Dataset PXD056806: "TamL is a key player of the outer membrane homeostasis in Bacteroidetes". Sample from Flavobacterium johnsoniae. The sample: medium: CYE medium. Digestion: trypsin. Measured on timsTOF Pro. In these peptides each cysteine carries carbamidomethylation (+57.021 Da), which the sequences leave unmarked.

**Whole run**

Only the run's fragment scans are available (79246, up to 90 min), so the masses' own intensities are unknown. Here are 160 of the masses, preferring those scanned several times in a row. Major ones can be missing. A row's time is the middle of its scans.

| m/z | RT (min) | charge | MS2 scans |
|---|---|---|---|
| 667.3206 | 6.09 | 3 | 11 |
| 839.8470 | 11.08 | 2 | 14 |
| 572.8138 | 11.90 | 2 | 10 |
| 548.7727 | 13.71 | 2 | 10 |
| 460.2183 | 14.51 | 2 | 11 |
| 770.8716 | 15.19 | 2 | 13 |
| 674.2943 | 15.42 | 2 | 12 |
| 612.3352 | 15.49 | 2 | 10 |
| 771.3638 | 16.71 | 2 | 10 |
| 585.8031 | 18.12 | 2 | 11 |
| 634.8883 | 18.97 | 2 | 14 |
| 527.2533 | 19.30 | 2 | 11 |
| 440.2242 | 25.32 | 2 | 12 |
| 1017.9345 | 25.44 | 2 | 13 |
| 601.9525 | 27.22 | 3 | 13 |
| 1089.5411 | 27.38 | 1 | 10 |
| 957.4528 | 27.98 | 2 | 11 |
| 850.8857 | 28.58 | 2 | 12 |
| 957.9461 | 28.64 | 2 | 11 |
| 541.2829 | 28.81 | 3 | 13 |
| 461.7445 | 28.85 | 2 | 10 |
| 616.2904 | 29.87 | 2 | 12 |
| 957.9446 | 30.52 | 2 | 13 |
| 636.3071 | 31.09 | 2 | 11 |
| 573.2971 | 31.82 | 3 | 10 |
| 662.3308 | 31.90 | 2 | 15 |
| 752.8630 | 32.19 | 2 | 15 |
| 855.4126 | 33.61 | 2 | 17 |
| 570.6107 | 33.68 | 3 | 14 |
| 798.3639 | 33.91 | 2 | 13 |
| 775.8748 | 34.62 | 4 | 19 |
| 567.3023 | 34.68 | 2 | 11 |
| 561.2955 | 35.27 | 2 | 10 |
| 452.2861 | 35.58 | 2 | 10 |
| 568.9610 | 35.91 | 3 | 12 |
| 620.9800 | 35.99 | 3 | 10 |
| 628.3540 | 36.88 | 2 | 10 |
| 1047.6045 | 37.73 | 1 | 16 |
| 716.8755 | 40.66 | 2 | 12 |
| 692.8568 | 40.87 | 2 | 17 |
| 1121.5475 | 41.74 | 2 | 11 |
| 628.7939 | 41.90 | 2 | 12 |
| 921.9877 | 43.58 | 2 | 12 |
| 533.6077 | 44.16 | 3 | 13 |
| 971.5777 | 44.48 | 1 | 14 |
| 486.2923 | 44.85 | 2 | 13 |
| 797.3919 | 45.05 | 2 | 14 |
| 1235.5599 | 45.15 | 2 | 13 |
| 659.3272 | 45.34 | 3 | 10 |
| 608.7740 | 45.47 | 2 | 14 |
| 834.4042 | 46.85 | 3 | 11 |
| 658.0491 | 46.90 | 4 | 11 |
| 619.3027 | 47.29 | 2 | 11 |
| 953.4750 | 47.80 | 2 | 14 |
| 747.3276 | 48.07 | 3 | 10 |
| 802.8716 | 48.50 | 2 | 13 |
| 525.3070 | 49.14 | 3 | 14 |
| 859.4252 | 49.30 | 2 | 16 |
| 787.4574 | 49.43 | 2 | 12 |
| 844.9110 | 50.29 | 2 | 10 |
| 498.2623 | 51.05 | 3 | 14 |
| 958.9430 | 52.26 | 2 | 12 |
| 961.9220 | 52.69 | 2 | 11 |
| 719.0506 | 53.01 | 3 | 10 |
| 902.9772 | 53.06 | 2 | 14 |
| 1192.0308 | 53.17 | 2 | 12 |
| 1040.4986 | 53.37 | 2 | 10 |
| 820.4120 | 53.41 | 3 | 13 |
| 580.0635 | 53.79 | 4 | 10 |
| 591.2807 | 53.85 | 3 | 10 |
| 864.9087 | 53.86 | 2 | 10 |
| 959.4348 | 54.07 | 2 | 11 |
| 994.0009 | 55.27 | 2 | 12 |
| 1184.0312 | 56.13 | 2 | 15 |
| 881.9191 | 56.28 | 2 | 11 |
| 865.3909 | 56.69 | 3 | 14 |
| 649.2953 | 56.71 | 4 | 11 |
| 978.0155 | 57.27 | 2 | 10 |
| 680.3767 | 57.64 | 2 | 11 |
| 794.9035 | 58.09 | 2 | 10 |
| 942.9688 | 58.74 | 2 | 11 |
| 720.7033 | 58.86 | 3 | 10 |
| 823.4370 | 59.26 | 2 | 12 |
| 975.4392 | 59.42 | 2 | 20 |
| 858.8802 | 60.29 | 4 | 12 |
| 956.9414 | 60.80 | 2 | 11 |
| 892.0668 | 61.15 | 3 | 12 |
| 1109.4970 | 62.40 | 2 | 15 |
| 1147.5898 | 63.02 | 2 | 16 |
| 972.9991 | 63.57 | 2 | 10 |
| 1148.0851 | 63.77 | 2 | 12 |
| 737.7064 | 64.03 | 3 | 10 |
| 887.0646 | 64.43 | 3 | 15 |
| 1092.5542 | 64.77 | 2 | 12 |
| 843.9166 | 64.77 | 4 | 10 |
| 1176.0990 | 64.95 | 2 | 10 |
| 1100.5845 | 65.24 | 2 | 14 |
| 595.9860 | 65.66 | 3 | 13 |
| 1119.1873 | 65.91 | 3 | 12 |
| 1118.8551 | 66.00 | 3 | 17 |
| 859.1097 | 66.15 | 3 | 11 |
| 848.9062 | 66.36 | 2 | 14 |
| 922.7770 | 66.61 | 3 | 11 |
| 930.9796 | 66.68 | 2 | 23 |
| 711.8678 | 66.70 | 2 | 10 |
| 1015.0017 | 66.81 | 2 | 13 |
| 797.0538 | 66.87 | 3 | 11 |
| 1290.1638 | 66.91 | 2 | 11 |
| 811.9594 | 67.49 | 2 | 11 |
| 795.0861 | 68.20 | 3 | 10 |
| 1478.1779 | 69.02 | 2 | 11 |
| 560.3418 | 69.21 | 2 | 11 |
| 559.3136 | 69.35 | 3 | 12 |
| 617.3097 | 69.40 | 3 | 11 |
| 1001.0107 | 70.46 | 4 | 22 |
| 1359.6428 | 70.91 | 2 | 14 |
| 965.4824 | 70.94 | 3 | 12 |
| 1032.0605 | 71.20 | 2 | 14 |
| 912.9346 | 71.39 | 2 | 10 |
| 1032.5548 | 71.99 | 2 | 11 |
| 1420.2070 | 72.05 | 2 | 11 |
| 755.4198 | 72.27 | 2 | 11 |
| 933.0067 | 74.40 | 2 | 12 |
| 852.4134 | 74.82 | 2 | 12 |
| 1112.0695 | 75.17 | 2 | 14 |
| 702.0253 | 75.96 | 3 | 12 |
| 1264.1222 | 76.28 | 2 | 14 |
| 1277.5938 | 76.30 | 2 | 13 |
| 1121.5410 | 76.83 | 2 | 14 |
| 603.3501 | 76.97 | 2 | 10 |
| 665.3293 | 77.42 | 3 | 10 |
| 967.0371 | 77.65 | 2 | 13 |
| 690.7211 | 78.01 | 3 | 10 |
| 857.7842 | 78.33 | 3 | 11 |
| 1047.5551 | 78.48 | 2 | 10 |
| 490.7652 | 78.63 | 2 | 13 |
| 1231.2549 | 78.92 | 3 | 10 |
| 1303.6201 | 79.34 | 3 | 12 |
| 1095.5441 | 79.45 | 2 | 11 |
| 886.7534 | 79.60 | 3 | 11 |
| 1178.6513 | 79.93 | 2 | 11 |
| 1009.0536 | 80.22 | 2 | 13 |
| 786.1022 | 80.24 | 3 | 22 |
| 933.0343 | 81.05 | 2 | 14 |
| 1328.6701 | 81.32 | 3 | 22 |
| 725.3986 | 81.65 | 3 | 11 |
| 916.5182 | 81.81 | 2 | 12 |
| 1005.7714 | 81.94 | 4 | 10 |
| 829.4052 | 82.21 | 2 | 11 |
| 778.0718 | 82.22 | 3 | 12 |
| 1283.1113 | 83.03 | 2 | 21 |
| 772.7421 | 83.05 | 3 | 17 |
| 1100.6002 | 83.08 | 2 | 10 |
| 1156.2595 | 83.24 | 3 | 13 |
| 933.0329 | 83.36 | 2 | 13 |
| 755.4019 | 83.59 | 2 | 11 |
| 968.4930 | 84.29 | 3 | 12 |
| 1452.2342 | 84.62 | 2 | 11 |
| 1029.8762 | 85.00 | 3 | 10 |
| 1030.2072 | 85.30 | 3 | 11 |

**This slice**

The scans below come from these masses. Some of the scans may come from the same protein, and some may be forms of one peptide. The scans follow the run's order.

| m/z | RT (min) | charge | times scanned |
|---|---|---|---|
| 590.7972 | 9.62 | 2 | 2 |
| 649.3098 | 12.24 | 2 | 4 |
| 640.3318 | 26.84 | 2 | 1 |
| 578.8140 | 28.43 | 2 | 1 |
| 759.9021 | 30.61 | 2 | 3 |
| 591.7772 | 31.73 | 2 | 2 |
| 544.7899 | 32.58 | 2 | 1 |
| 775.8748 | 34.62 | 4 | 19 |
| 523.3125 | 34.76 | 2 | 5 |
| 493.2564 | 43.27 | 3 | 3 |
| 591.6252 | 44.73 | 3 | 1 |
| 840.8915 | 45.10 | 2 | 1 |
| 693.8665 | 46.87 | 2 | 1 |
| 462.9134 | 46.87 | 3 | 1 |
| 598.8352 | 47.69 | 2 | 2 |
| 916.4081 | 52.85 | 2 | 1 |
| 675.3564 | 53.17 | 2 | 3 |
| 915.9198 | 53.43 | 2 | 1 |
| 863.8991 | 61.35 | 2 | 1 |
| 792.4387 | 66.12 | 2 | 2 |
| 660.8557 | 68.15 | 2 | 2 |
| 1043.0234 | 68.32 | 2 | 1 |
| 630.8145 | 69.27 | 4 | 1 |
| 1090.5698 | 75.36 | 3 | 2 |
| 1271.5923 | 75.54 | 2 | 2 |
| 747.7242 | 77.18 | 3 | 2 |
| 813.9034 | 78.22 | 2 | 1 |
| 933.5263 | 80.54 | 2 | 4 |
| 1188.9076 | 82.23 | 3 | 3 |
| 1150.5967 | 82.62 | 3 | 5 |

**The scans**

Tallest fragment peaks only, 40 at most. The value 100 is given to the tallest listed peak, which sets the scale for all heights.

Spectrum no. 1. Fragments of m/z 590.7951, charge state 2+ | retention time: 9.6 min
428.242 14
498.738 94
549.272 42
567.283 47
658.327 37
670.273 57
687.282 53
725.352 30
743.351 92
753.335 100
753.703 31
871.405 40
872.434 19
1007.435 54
Suggested sequence: ALDKADEQYK
Certainty: 99%
Alternatives: nothing close
Source protein: Aldehyde dehydrogenase (Fjoh_4244, A5FC19)
What each peak is: 428.242 b4 | 498.738 y8++ | 549.272 y4-H2O | 567.283 y4 | 725.352 b7-H2O | 743.351 b7 | 753.335 y6 | 871.405 b8

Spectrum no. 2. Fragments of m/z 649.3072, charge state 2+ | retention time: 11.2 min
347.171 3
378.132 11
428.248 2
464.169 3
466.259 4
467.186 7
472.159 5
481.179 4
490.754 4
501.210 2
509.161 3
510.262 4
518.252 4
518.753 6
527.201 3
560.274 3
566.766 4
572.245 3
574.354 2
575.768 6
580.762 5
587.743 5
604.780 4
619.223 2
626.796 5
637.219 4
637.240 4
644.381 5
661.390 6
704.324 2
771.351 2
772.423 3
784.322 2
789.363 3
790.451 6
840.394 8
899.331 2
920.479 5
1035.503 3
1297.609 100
Suggested sequence: FDDMQSKPTTK
Certainty: 99%
Alternatives: nothing close
Source protein: Translocation and assembly module TamB C-terminal domain-containing protein (Fjoh_1899, A5FIP0)
What each peak is: 378.132 b3 | 428.248 y4-H2O | 509.161 b4 | 518.252 y9++ | 566.766 y10-H2O++ | 574.354 y5 | 575.768 y10++ | 619.223 b5-H2O | 637.219 b5 | 661.390 y6 | 772.423 y7-NH3 | 920.479 y8 | 1035.503 y9

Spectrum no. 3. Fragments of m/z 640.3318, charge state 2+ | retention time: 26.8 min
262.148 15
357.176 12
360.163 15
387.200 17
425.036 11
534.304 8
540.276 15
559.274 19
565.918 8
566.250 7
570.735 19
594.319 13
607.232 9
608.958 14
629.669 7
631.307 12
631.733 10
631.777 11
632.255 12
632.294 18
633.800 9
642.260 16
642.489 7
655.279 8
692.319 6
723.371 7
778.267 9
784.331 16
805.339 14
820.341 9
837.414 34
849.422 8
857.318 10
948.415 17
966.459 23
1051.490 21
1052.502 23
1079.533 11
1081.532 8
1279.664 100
Suggested sequence: SIIENEGFDKK
Certainty: 99%
Alternatives: nothing close
Source protein: DUF6377 domain-containing protein (SAMN05444388_1267, A0A1M5W9A4)
What each peak is: 540.276 y9++ | 723.371 y6 | 837.414 y7 | 966.459 y8 | 1079.533 y9 | 1279.664 p

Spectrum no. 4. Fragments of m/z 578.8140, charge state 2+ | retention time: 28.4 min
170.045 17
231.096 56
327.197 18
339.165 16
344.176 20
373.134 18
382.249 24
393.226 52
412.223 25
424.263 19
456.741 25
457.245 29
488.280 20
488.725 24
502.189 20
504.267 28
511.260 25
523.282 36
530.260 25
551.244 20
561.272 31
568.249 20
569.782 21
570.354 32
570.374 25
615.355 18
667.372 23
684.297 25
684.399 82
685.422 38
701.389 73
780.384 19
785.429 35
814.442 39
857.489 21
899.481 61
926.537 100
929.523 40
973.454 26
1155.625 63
Suggested sequence: TEIENPVVQK
Certainty: 90%
Alternatives: nothing close
Source protein: Sulfite reductase (Ferredoxin) (SAMN05444388_101434, A0A1M5GIU7)
What each peak is: 231.096 b2 | 344.176 b3 | 570.354 y5 | 667.372 y6-NH3 | 684.399 y6 | 926.537 y8

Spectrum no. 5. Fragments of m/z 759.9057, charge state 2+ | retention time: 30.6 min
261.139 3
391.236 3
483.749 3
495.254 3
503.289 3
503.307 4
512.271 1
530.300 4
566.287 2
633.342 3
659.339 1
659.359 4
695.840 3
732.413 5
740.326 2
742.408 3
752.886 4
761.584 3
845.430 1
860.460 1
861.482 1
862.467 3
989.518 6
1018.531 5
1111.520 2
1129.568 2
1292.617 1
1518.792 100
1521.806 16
Suggested sequence: GSGTKVEQVNQLMK
Certainty: 90%
Alternatives: nothing close
Source protein: Signal recognition particle protein (ffh, A0A1M5KVF0)
What each peak is: 391.236 y3 | 495.254 y8++ | 530.300 b6 | 633.342 y5 | 659.339 b7 | 659.359 y11++ | 732.413 y6 | 860.460 y7 | 989.518 y8 | 1111.520 b11-NH3 | 1518.792 p

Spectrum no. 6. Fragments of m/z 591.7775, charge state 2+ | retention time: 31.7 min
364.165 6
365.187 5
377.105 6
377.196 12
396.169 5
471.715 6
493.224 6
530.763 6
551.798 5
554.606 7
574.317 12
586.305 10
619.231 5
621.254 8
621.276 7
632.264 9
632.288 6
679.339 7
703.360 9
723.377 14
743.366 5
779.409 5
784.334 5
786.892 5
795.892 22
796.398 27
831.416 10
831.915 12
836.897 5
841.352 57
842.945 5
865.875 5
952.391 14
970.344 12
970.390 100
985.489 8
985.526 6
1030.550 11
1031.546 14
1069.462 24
Suggested sequence: IVEGYEDAMR
Certainty: 99%
Alternatives: nothing close
Source protein: Glycosyltransferase family 9 (Fjoh_1046, A5FL36)
What each peak is: 377.196 y3 | 621.276 y5 | 784.334 y6 | 841.352 y7 | 952.391 y8-H2O | 970.390 y8 | 1069.462 y9

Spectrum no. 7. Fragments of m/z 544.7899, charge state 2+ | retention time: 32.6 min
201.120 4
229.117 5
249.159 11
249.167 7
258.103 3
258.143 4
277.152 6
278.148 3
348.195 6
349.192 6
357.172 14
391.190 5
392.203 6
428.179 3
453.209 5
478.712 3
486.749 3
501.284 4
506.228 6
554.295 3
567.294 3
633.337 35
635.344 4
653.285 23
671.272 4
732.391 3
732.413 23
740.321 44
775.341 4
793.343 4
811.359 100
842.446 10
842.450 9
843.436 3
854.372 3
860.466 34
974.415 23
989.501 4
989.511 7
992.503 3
Against scan 5, this peptide measures about 430.23 Da lighter. Shared peaks include that scan's y5, y6, y7 and y8.
Suggested sequence: VEQVNQLMK
Certainty: 99%
Alternatives: nothing close
Source protein: Signal recognition particle protein (ffh, A0A1M5KVF0)
What each peak is: 201.120 a2 | 229.117 b2 | 357.172 b3 | 486.749 y8-NH3++ | 501.284 y4-H2O | 633.337 y5 | 732.413 y6 | 843.436 y7-NH3 | 860.466 y7 | 989.511 y8
Another precursor seems to contribute: LYASFDSER, 2+, precursor 544.26. Ions: 277.152 b2 | 391.190 y3 | 653.285 y5 | 740.321 y6 | 811.359 y7 | 974.415 y8

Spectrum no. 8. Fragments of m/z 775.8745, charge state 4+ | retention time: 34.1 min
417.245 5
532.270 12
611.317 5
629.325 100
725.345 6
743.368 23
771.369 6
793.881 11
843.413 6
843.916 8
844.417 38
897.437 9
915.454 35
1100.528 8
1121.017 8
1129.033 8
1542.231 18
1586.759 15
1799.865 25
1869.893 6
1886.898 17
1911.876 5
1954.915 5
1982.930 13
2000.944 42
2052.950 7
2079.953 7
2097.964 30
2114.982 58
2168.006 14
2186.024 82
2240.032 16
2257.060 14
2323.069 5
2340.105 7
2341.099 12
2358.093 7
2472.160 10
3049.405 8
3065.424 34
Suggested sequence: no confident match
Some peaks fit a peptide that may have been co-isolated: TTAQIHTNYRDGLDVNSNNAATNPNGVNK, 4+, precursor 775.62. Ions: 417.245 y4 | 1586.759 b14 | 1799.865 b16 | 1886.898 b17 | 2000.944 b18 | 2114.982 b19 | 2186.024 b20 | 2257.060 b21 | 2358.093 b22 | 2472.160 b23

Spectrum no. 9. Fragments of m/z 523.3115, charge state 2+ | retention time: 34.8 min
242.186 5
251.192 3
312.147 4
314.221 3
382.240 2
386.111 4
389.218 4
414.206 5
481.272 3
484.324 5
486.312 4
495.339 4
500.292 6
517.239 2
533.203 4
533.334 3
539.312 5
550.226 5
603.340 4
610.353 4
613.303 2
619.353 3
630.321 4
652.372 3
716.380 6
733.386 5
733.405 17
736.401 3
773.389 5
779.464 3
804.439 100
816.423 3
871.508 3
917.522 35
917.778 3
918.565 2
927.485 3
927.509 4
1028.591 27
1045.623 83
Suggested sequence: KLANSLMLR
Certainty: 99%
Alternatives: nothing close
Source protein: RagB/SusD domain protein (Fjoh_2712, A5FGD1)
What each peak is: 242.186 b2 | 610.353 b6-NH3 | 619.353 y5 | 716.380 y6-NH3 | 733.405 y6 | 804.439 y7 | 871.508 b8 | 917.522 y8 | 1045.623 p

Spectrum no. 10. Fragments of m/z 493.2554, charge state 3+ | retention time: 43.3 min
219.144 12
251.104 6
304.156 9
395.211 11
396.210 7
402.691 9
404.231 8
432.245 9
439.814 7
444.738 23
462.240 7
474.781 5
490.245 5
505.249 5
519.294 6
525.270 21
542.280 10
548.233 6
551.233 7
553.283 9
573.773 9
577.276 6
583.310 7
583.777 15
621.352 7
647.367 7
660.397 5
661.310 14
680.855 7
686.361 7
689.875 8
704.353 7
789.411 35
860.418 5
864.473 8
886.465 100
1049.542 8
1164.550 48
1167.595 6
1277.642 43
Suggested sequence: TVIDYPKIDEER
Certainty: 99%
Alternatives: nothing close
Source protein: MoxR-like ATPase (SAMN05444388_10999, A0A1M6P134)
What each peak is: 304.156 y2 | 395.211 y6++ | 525.270 y8++ | 548.233 y4 | 573.773 y9-H2O++ | 583.310 PKIDE internal | 661.310 y5 | 789.411 y6 | 886.465 y7 | 1049.542 y8 | 1164.550 y9 | 1277.642 y10

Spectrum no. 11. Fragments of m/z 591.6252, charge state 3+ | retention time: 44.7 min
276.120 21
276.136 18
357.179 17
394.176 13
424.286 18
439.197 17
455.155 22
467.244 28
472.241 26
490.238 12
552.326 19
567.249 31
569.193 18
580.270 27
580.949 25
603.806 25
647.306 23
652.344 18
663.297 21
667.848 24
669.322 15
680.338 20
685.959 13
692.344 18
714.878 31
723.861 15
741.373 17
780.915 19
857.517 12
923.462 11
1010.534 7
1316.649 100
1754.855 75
Suggested sequence: QYFQIDQNNAEFKK
Certainty: 90%
Alternatives: nothing close
Source protein: Uncharacterized protein (Fjoh_3605, A5FDV1)
What each peak is: 357.179 QID internal | 439.197 b3 | 567.249 b4 | 603.806 y10++ | 652.344 a5 | 667.848 y11++ | 680.338 b5 | 741.373 y12++ | 1316.649 y11-H2O

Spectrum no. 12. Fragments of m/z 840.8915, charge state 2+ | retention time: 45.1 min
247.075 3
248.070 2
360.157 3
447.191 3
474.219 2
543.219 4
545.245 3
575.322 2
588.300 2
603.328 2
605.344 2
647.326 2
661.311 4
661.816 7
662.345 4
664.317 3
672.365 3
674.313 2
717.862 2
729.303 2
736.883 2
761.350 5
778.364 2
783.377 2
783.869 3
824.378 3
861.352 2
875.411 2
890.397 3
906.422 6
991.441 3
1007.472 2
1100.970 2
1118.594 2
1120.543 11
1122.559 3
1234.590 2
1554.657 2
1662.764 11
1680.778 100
Suggested sequence: DMISNLTEDSKNDAK
Certainty: 99%
Alternatives: nothing close
Source protein: GreA/GreB family elongation factor (Fjoh_2250, A5FHN8)
What each peak is: 247.075 b2 | 360.157 b3 | 447.191 b4 | 543.219 b5-H2O | 575.322 y5 | 661.311 y12++ | 662.345 y6 | 674.313 b6 | 717.862 y13++ | 783.377 y14++ | 906.422 y8 | 1007.472 y9 | 1120.543 y10 | 1234.590 y11 | 1680.778 p

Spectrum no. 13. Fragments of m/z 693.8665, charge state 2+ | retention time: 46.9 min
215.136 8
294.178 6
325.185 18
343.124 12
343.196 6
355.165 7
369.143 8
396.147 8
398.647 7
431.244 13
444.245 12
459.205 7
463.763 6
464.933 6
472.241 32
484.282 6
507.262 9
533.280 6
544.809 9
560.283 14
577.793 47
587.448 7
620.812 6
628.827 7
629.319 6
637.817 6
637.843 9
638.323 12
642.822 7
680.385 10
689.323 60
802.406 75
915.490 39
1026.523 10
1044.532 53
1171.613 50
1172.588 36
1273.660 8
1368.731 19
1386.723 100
Suggested sequence: ITQEIIEEHFK
Certainty: 99%
Alternatives: nothing close
Source protein: Uncharacterized protein (Fjoh_3605, A5FDV1)
What each peak is: 215.136 b2 | 294.178 y2 | 325.185 b3-H2O | 343.196 b3 | 396.147 EEH internal | 431.244 y3 | 444.245 a4 | 472.241 b4 | 560.283 y4 | 577.793 y9-H2O++ | 620.812 b10++ | 689.323 y5 | 802.406 y6 | 915.490 y7 | 1026.523 y8-H2O | 1044.532 y8 | 1172.588 y9 | 1386.723 p

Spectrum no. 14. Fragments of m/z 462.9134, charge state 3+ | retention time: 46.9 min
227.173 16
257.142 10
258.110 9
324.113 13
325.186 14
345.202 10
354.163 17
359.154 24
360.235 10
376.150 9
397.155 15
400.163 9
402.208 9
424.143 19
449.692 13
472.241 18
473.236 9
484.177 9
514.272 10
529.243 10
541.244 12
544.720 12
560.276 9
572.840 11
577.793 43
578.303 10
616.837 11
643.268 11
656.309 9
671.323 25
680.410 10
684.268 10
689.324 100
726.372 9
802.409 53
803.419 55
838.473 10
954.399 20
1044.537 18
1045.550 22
Same neutral mass as scan 13, at another charge and at about the same time. Recurring here: scan 13's b4, y4, y5, y6 and y8.
Suggested sequence: ITQEIIEEHFK
Certainty: 99%
Alternatives: nothing close
Source protein: Uncharacterized protein (Fjoh_3605, A5FDV1)
What each peak is: 258.110 QE internal | 325.186 b3-H2O | 359.154 TQE internal | 472.241 b4 | 560.276 y4 | 577.793 y9-H2O++ | 689.324 y5 | 802.409 y6 | 803.419 y6 M+1 | 1044.537 y8 | 1045.550 y8 M+1

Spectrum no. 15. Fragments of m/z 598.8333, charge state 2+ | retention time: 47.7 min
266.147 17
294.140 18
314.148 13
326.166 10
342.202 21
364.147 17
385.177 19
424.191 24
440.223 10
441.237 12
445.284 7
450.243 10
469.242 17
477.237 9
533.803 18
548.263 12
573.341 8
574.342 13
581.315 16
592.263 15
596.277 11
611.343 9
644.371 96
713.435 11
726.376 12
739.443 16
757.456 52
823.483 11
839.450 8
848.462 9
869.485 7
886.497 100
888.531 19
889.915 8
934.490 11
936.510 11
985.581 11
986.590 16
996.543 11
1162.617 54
Suggested sequence: NPVEIAQNAIK
Certainty: 99%
Alternatives: nothing close
Source protein: Signal recognition particle protein (ffh, A0A1M5KVF0)
What each peak is: 294.140 b3-NH3 | 314.148 AQN internal | 440.223 b4 | 445.284 y4 | 573.341 y5 | 644.371 y6 | 757.456 y7 | 869.485 y8-NH3 | 886.497 y8 | 985.581 y9

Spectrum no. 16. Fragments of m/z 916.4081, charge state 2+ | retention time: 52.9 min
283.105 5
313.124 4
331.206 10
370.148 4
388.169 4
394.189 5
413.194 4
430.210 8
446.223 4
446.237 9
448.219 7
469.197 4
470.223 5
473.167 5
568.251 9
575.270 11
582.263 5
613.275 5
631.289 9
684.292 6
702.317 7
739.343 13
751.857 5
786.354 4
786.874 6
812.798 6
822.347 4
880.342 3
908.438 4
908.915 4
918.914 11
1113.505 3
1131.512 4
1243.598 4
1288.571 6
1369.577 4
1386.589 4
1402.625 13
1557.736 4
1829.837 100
Suggested sequence: GWSVGGSAQTYYEN[+0.9840]GVR
Certainty: 80%
Alternatives: none of these (confidence 20%)
Source protein: RagB/SusD domain protein (Fjoh_2712, A5FGD1), if the peptide is right
What each peak is: 313.124 b3-H2O | 331.206 y3 | 430.210 b4 | 446.237 y4 | 575.270 y5 | 613.275 b7-H2O | 631.289 b7 | 702.317 b8 | 786.354 y15-NH3++ | 1113.505 y9-NH3 | 1288.571 y11 | 1369.577 b13-NH3 | 1386.589 b13 | 1402.625 y13

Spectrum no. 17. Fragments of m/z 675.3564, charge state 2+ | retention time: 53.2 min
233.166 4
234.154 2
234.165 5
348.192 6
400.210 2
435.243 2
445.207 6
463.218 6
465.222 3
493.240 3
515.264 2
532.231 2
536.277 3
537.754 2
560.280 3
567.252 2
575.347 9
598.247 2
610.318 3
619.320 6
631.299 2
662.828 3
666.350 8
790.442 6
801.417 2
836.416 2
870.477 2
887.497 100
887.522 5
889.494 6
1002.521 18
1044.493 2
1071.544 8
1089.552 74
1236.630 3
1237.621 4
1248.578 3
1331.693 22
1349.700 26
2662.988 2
Suggested sequence: LFSDPNTSTVLR
Certainty: 99%
Alternatives: nothing close
Source protein: RagB/SusD domain protein (Fjoh_2712, A5FGD1)
What each peak is: 233.166 a2 | 348.192 b3 | 435.243 y8-H2O++ | 445.207 b4-H2O | 463.218 b4 | 536.277 y10-H2O++ | 560.280 b5 | 575.347 y5 | 666.350 p-H2O++ | 790.442 y7 | 870.477 y8-NH3 | 887.497 y8 | 1002.521 y9 | 1044.493 b10-H2O | 1071.544 y10-H2O | 1089.552 y10 | 1236.630 y11 | 1349.700 p

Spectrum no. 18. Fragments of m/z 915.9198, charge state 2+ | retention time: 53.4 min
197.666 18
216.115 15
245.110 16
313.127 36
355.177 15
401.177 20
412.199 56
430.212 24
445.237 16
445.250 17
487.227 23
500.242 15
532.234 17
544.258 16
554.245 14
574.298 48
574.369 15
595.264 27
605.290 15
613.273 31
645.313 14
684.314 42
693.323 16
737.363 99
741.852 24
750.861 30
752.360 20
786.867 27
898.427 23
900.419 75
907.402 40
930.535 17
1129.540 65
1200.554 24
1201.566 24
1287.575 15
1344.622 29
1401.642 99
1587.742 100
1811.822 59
Suggested sequence: GWSVGGSAQTYYENGVR
Certainty: 99%
Alternatives: nothing close
Source protein: RagB/SusD domain protein (Fjoh_2712, A5FGD1)
What each peak is: 216.115 a2 | 313.127 b3-H2O | 412.199 b4-H2O | 430.212 b4 | 445.250 y4 | 487.227 b5 | 544.258 b6 | 574.298 y5 | 613.273 b7-H2O | 684.314 b8-H2O | 737.363 y6 | 741.852 y14-H2O++ | 750.861 y14++ | 900.419 y7 | 907.402 p-NH3++ | 1129.540 y9 | 1200.554 y10 | 1201.566 y10 M+1 | 1287.575 y11 | 1344.622 y12 | 1401.642 y13 | 1587.742 y15

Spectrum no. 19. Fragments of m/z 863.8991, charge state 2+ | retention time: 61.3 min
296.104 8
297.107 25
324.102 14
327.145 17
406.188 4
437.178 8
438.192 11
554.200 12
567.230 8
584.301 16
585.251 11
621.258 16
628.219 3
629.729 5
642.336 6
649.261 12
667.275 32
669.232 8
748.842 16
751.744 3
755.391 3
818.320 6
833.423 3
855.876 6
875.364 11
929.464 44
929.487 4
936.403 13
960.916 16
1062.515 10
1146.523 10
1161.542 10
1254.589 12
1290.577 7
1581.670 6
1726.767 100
Suggested sequence: CYIETMPFMHAAQK
Certainty: 90%
Alternatives: nothing close
Source protein: GCN5-related N-acetyltransferase (Fjoh_5056, A5F9R4)
What each peak is: 296.104 a2 | 324.102 b2 | 437.178 b3 | 649.261 b5-H2O | 667.275 b5 | 929.464 y8 | 1161.542 y10 | 1290.577 y11 | 1726.767 p

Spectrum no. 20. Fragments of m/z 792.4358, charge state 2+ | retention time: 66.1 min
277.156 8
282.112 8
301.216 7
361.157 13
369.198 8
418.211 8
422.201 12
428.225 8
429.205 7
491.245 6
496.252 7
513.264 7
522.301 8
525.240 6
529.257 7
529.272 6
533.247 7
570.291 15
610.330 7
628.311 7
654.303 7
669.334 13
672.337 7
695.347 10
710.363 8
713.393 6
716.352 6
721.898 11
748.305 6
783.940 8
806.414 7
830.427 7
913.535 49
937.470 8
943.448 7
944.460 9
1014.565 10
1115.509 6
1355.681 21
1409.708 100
Suggested sequence: AAAENLTPVTLELGGK
Certainty: 60%
Alternatives: none of these (confidence 40%)
Source protein: Aldehyde dehydrogenase (SAMN05444388_102244, A0A1M6XF34), if the peptide is right
What each peak is: 570.291 b6 | 654.303 b7-NH3 | 913.535 y9 | 1014.565 y10

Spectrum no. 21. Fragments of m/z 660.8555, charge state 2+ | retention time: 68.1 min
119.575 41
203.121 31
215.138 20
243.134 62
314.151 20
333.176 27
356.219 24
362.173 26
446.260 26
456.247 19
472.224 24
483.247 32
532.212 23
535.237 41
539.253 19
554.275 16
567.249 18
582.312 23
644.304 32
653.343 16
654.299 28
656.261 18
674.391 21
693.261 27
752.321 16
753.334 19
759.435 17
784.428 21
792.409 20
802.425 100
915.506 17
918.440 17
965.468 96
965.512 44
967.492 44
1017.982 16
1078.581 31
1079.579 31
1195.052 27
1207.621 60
Suggested sequence: IELYENILGEK
Certainty: 99%
Alternatives: nothing close
Source protein: Phosphoribosylaminoimidazole-succinocarboxamide synthase (purC, A5FGB9)
What each peak is: 215.138 a2 | 243.134 b2 | 333.176 y3 | 356.219 b3 | 446.260 y4 | 483.247 y8++ | 535.237 ELYE internal | 784.428 y7-H2O | 802.425 y7 | 965.512 y8 | 1078.581 y9 | 1079.579 y9 M+1 | 1207.621 y10

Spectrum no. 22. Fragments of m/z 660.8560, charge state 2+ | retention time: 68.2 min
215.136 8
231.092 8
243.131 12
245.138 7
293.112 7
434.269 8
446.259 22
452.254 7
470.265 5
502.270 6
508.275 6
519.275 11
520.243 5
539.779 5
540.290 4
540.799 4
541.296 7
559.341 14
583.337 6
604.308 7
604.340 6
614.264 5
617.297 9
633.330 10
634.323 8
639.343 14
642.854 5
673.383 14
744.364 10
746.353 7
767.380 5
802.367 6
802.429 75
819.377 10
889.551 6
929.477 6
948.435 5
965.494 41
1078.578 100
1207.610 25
Same precursor as scan 21 and at about the same time. Recurring here: that scan's b2, y4, y7, y8, y9 and y10.
Suggested sequence: IELYENILGEK
Certainty: 99%
Alternatives: nothing close
Source protein: Phosphoribosylaminoimidazole-succinocarboxamide synthase (purC, A5FGB9)
What each peak is: 215.136 a2 | 243.131 b2 | 293.112 YE internal | 446.259 y4 | 519.275 b4 | 539.779 y9++ | 559.341 y5 | 604.308 y10++ | 673.383 y6 | 744.364 b6-H2O | 802.429 y7 | 965.494 y8 | 1078.578 y9 | 1207.610 y10

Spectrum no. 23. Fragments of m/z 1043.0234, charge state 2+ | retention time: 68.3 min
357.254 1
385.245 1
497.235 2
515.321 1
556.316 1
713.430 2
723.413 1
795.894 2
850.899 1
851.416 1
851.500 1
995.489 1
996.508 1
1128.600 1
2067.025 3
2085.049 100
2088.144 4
Suggested sequence: GTLLTSEECLMHPTIQVR
Certainty: 60%
Alternatives: none of these (confidence 40%)
Source protein: Agmatine deiminase (SAMN05444388_104171, A0A1M6V0T3), if the peptide is right
What each peak is: 385.245 b4 | 515.321 y4 | 713.430 y6 | 850.899 y14++ | 2085.049 p

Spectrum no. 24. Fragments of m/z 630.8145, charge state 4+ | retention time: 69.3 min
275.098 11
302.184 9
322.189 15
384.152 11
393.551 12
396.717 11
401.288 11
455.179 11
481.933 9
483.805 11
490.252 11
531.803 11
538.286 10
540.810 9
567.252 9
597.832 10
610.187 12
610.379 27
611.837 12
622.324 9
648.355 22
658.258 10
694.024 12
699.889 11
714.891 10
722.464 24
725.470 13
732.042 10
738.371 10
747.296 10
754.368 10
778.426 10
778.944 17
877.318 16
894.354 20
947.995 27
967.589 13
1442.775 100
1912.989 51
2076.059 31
Suggested sequence: NLGCYGDGGAIFTNDDKLAHIIR
Certainty: 90%
Alternatives: nothing close
Source protein: dTDP-4-amino-4,6-dideoxygalactose transaminase (SAMN05444388_101182, A0A1M5FZG8)
What each peak is: 322.189 LAH internal | 401.288 y3 | 531.803 y9-H2O++ | 540.810 y9++ | 597.832 y10++ | 648.355 y11++ | 722.464 y6 | 778.426 y13++ | 877.318 b9-NH3 | 894.354 b9 | 947.995 y18-H2O++ | 1442.775 y12 | 1912.989 y18 | 2076.059 y19

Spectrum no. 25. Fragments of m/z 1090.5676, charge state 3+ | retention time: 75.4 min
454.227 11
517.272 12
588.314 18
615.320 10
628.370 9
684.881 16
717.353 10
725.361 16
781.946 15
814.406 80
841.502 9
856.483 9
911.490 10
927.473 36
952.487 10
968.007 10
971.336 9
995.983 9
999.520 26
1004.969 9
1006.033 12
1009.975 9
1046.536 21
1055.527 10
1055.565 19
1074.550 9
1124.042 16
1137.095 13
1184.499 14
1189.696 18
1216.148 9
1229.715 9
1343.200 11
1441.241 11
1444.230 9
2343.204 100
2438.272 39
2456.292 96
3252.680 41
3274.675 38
Suggested sequence: LDRPFLVLATQNPVEQEGTYALPEAQVDR
Certainty: 90%
Alternatives: nothing close
Source protein: MoxR-like ATPase (SAMN05444388_10999, A0A1M6P134)
What each peak is: 454.227 PVEQ internal | 517.272 y4 | 588.314 y5 | 684.881 b12++ | 717.353 y6 | 814.406 y7 | 841.502 b7 | 911.490 b16++ | 927.473 y8 | 1046.536 b19-NH3++ | 1441.241 b26++ | 2343.204 b21 | 2438.272 b22-H2O | 2456.292 b22

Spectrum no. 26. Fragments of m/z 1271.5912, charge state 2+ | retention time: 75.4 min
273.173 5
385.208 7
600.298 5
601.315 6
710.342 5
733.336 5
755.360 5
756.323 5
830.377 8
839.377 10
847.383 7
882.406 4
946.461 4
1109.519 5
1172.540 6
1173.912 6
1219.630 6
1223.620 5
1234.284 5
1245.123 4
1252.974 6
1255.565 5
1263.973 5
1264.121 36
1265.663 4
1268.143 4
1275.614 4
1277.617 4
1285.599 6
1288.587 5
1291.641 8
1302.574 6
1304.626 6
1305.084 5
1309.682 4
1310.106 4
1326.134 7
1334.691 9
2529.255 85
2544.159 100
Suggested sequence: unidentified

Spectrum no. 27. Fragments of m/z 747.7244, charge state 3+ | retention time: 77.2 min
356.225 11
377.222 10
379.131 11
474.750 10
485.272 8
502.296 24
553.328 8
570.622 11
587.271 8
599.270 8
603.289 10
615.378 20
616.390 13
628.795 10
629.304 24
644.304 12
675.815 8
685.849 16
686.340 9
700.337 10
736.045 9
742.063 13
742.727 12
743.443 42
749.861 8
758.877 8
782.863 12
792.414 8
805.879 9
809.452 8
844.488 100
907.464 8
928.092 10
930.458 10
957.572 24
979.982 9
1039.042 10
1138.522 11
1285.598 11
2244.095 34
Suggested sequence: IAKNEFGFDDFLTQIQQVK
Certainty: 90%
Alternatives: nothing close
Source protein: Signal recognition particle protein (ffh, A0A1M5KVF0)
What each peak is: 485.272 y4-NH3 | 502.296 y4 | 615.378 y5 | 686.340 b6-NH3 | 743.443 y6 | 749.861 b13++ | 844.488 y7 | 907.464 b8 | 957.572 y8

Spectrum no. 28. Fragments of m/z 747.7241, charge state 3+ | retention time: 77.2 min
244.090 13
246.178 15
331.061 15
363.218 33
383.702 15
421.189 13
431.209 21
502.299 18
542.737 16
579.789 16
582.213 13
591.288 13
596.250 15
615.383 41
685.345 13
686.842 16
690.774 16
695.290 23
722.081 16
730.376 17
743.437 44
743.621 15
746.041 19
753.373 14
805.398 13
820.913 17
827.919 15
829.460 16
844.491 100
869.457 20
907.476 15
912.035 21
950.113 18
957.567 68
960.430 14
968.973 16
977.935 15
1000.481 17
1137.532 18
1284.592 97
The same precursor as scan 27 and at about the same time. Recurring here: scan 27's b8, y4, y5, y6, y7 and y8.
Suggested sequence: IAKNEFGFDDFLTQIQQVK
Certainty: 90%
Alternatives: nothing close
Source protein: Signal recognition particle protein (ffh, A0A1M5KVF0)
What each peak is: 246.178 y2 | 502.299 y4 | 615.383 y5 | 743.437 y6 | 844.491 y7 | 907.476 b8 | 957.567 y8 | 1137.532 b10 | 1284.592 b11

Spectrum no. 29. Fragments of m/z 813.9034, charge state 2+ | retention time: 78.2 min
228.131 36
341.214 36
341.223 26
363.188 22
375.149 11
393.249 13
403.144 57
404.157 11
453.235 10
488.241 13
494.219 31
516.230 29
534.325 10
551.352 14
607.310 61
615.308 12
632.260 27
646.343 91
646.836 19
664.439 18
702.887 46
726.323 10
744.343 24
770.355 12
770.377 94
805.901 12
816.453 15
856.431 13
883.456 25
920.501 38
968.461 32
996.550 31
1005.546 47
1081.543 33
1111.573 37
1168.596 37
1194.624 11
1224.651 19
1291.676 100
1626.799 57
Suggested sequence: SGEEIDLLYLMDTK
Certainty: 99%
Alternatives: nothing close
Source protein: Uncharacterized protein (Fjoh_3605, A5FDV1)
What each peak is: 363.188 y3 | 375.149 a4 | 403.144 b4 | 494.219 y4 | 516.230 b5 | 607.310 y5 | 726.323 b7-H2O | 744.343 b7 | 770.377 y6 | 883.456 y7 | 996.550 y8 | 1111.573 y9 | 1224.651 y10 | 1626.799 p

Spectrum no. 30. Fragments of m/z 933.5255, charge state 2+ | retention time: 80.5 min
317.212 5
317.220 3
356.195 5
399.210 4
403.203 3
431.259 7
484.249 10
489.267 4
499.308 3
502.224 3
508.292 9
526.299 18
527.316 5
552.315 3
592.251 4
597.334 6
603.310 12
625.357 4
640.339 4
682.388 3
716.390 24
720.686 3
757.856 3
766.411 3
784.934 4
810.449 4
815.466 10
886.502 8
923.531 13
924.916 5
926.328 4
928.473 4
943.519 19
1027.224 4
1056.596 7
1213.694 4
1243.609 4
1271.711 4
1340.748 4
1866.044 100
Suggested sequence: none found
Some peaks fit a peptide that may have been co-isolated: GAGIGAVAGGVIGAVLGNNLGK, 2+, precursor 933.03. Ions: 317.220 y3 | 356.195 b5 | 431.259 y4 | 526.299 b7 | 597.334 b8 | 810.449 b11 | 923.531 b12

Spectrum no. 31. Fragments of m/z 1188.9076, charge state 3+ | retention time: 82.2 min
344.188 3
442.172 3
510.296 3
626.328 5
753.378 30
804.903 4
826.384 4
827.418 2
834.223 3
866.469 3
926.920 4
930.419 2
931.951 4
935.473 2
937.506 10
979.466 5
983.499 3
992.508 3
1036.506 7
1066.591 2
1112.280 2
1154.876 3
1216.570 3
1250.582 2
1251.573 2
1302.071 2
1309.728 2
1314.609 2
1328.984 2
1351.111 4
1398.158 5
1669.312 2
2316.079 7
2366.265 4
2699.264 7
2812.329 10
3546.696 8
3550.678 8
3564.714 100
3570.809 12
Suggested sequence: AANMDAIMEIAAEHNLYVIEDNAQAIGADYISK
Certainty: 60%
Alternatives: none of these (confidence 40%)
Source protein: dTDP-4-amino-4,6-dideoxygalactose transaminase (SAMN05444388_101182, A0A1M5FZG8), if the peptide is right
What each peak is: 510.296 y4 | 753.378 y7 | 866.469 y8 | 935.473 y17++ | 937.506 y9 | 979.466 b18++ | 983.499 y18-NH3++ | 1250.582 b23++ | 1314.609 b24++ | 1398.158 b26-NH3++ | 2699.264 b25 | 2812.329 b26 | 3564.714 p

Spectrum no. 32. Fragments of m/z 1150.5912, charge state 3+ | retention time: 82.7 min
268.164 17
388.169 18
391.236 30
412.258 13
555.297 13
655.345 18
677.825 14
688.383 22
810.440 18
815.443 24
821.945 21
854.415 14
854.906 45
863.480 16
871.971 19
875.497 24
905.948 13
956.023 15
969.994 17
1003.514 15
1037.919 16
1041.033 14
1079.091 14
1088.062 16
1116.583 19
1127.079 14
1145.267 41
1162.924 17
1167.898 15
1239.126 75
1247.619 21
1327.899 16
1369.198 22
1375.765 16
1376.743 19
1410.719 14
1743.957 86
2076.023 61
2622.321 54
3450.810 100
Suggested sequence: AAMNILTIFGDKVPAVTPAEYNTYITTYPFK
Certainty: 90%
Alternatives: nothing close
Source protein: RagB/SusD domain protein (Fjoh_2712, A5FGD1)
What each peak is: 268.164 VPA internal | 388.169 b4 | 391.236 y3 | 655.345 y5 | 810.440 b8-H2O | 854.415 y14++ | 863.480 b17-NH3++ | 871.971 b17++ | 956.023 b19++ | 1088.062 y19++ | 1116.583 y9-NH3 | 1247.619 y10 | 1410.719 y11 | 2076.023 y18 | 2622.321 y23

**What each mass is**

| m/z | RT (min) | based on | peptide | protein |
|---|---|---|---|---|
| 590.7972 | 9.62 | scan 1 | ALDKADEQYK | Aldehyde dehydrogenase (A5FC19) |
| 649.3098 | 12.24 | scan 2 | FDDMQSKPTTK | Translocation and assembly module TamB C-terminal domain-containing protein (A5FIP0) |
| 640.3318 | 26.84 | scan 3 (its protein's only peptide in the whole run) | SIIENEGFDKK | DUF6377 domain-containing protein (A0A1M5W9A4) (rests on one peptide) |
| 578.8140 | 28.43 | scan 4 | TEIENPVVQK | Sulfite reductase (Ferredoxin) (A0A1M5GIU7) |
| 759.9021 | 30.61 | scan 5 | GSGTKVEQVNQLMK | ffh |
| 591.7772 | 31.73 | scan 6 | IVEGYEDAMR | Glycosyltransferase family 9 (A5FL36) |
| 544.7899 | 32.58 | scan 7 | VEQVNQLMK | ffh |
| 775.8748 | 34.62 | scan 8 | unassigned | - |
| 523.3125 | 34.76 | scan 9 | KLANSLMLR | RagB/SusD domain protein (A5FGD1) |
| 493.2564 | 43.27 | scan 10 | TVIDYPKIDEER | MoxR-like ATPase (A0A1M6P134) |
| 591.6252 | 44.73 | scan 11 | QYFQIDQNNAEFKK | Uncharacterized protein (A5FDV1) |
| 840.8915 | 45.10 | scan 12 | DMISNLTEDSKNDAK | GreA/GreB family elongation factor (A5FHN8) |
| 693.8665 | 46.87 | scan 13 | ITQEIIEEHFK | Uncharacterized protein (A5FDV1) |
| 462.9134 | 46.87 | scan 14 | ITQEIIEEHFK | Uncharacterized protein (A5FDV1) |
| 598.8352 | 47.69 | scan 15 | NPVEIAQNAIK | ffh |
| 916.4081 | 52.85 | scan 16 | GWSVGGSAQTYYEN[+0.9840]GVR (uncertain) | RagB/SusD domain protein (A5FGD1), if the peptide is right |
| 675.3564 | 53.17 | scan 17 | LFSDPNTSTVLR | RagB/SusD domain protein (A5FGD1) |
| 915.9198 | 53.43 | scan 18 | GWSVGGSAQTYYENGVR | RagB/SusD domain protein (A5FGD1) |
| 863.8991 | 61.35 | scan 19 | CYIETMPFMHAAQK | GCN5-related N-acetyltransferase (A5F9R4) |
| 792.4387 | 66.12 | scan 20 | AAAENLTPVTLELGGK (uncertain) | Aldehyde dehydrogenase (A0A1M6XF34), if the peptide is right |
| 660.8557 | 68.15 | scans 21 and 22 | IELYENILGEK | purC |
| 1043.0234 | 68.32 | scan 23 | GTLLTSEECLMHPTIQVR (uncertain) | Agmatine deiminase (A0A1M6V0T3), if the peptide is right |
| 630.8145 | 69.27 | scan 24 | NLGCYGDGGAIFTNDDKLAHIIR | dTDP-4-amino-4,6-dideoxygalactose transaminase (A0A1M5FZG8) |
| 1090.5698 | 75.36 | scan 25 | LDRPFLVLATQNPVEQEGTYALPEAQVDR | MoxR-like ATPase (A0A1M6P134) |
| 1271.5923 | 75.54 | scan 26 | unassigned | - |
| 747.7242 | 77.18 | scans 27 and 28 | IAKNEFGFDDFLTQIQQVK | ffh |
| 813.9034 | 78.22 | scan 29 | SGEEIDLLYLMDTK | Uncharacterized protein (A5FDV1) |
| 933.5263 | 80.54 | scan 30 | unassigned | - |
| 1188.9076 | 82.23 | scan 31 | AANMDAIMEIAAEHNLYVIEDNAQAIGADYISK (uncertain) | dTDP-4-amino-4,6-dideoxygalactose transaminase (A0A1M5FZG8), if the peptide is right |
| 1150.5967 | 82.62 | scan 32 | AAMNILTIFGDKVPAVTPAEYNTYITTYPFK | RagB/SusD domain protein (A5FGD1) |

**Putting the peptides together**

- Scans 5, 7, 15, 27 and 28: 4 peptides of Signal recognition particle protein (ffh, A0A1M5KVF0). These scans cover residues 166-176, 322-340 and 401-414 of its 450 residues.
- Scans 9, 17, 18 and 32: 4 peptides of RagB/SusD domain protein (Fjoh_2712, A5FGD1). These scans cover residues 206-214, 331-342 and 366-413 of its 504 residues. Scan 16 may belong here too.
- Scans 10 and 25: 2 peptides of MoxR-like ATPase (SAMN05444388_10999, A0A1M6P134). These scans cover residues 153-181 and 186-197 of its 334 residues.
- Scans 11, 13, 14 and 29: 3 peptides of Uncharacterized protein (Fjoh_3605, A5FDV1). These scans cover residues 80-93, 269-282 and 344-354 of its 380 residues.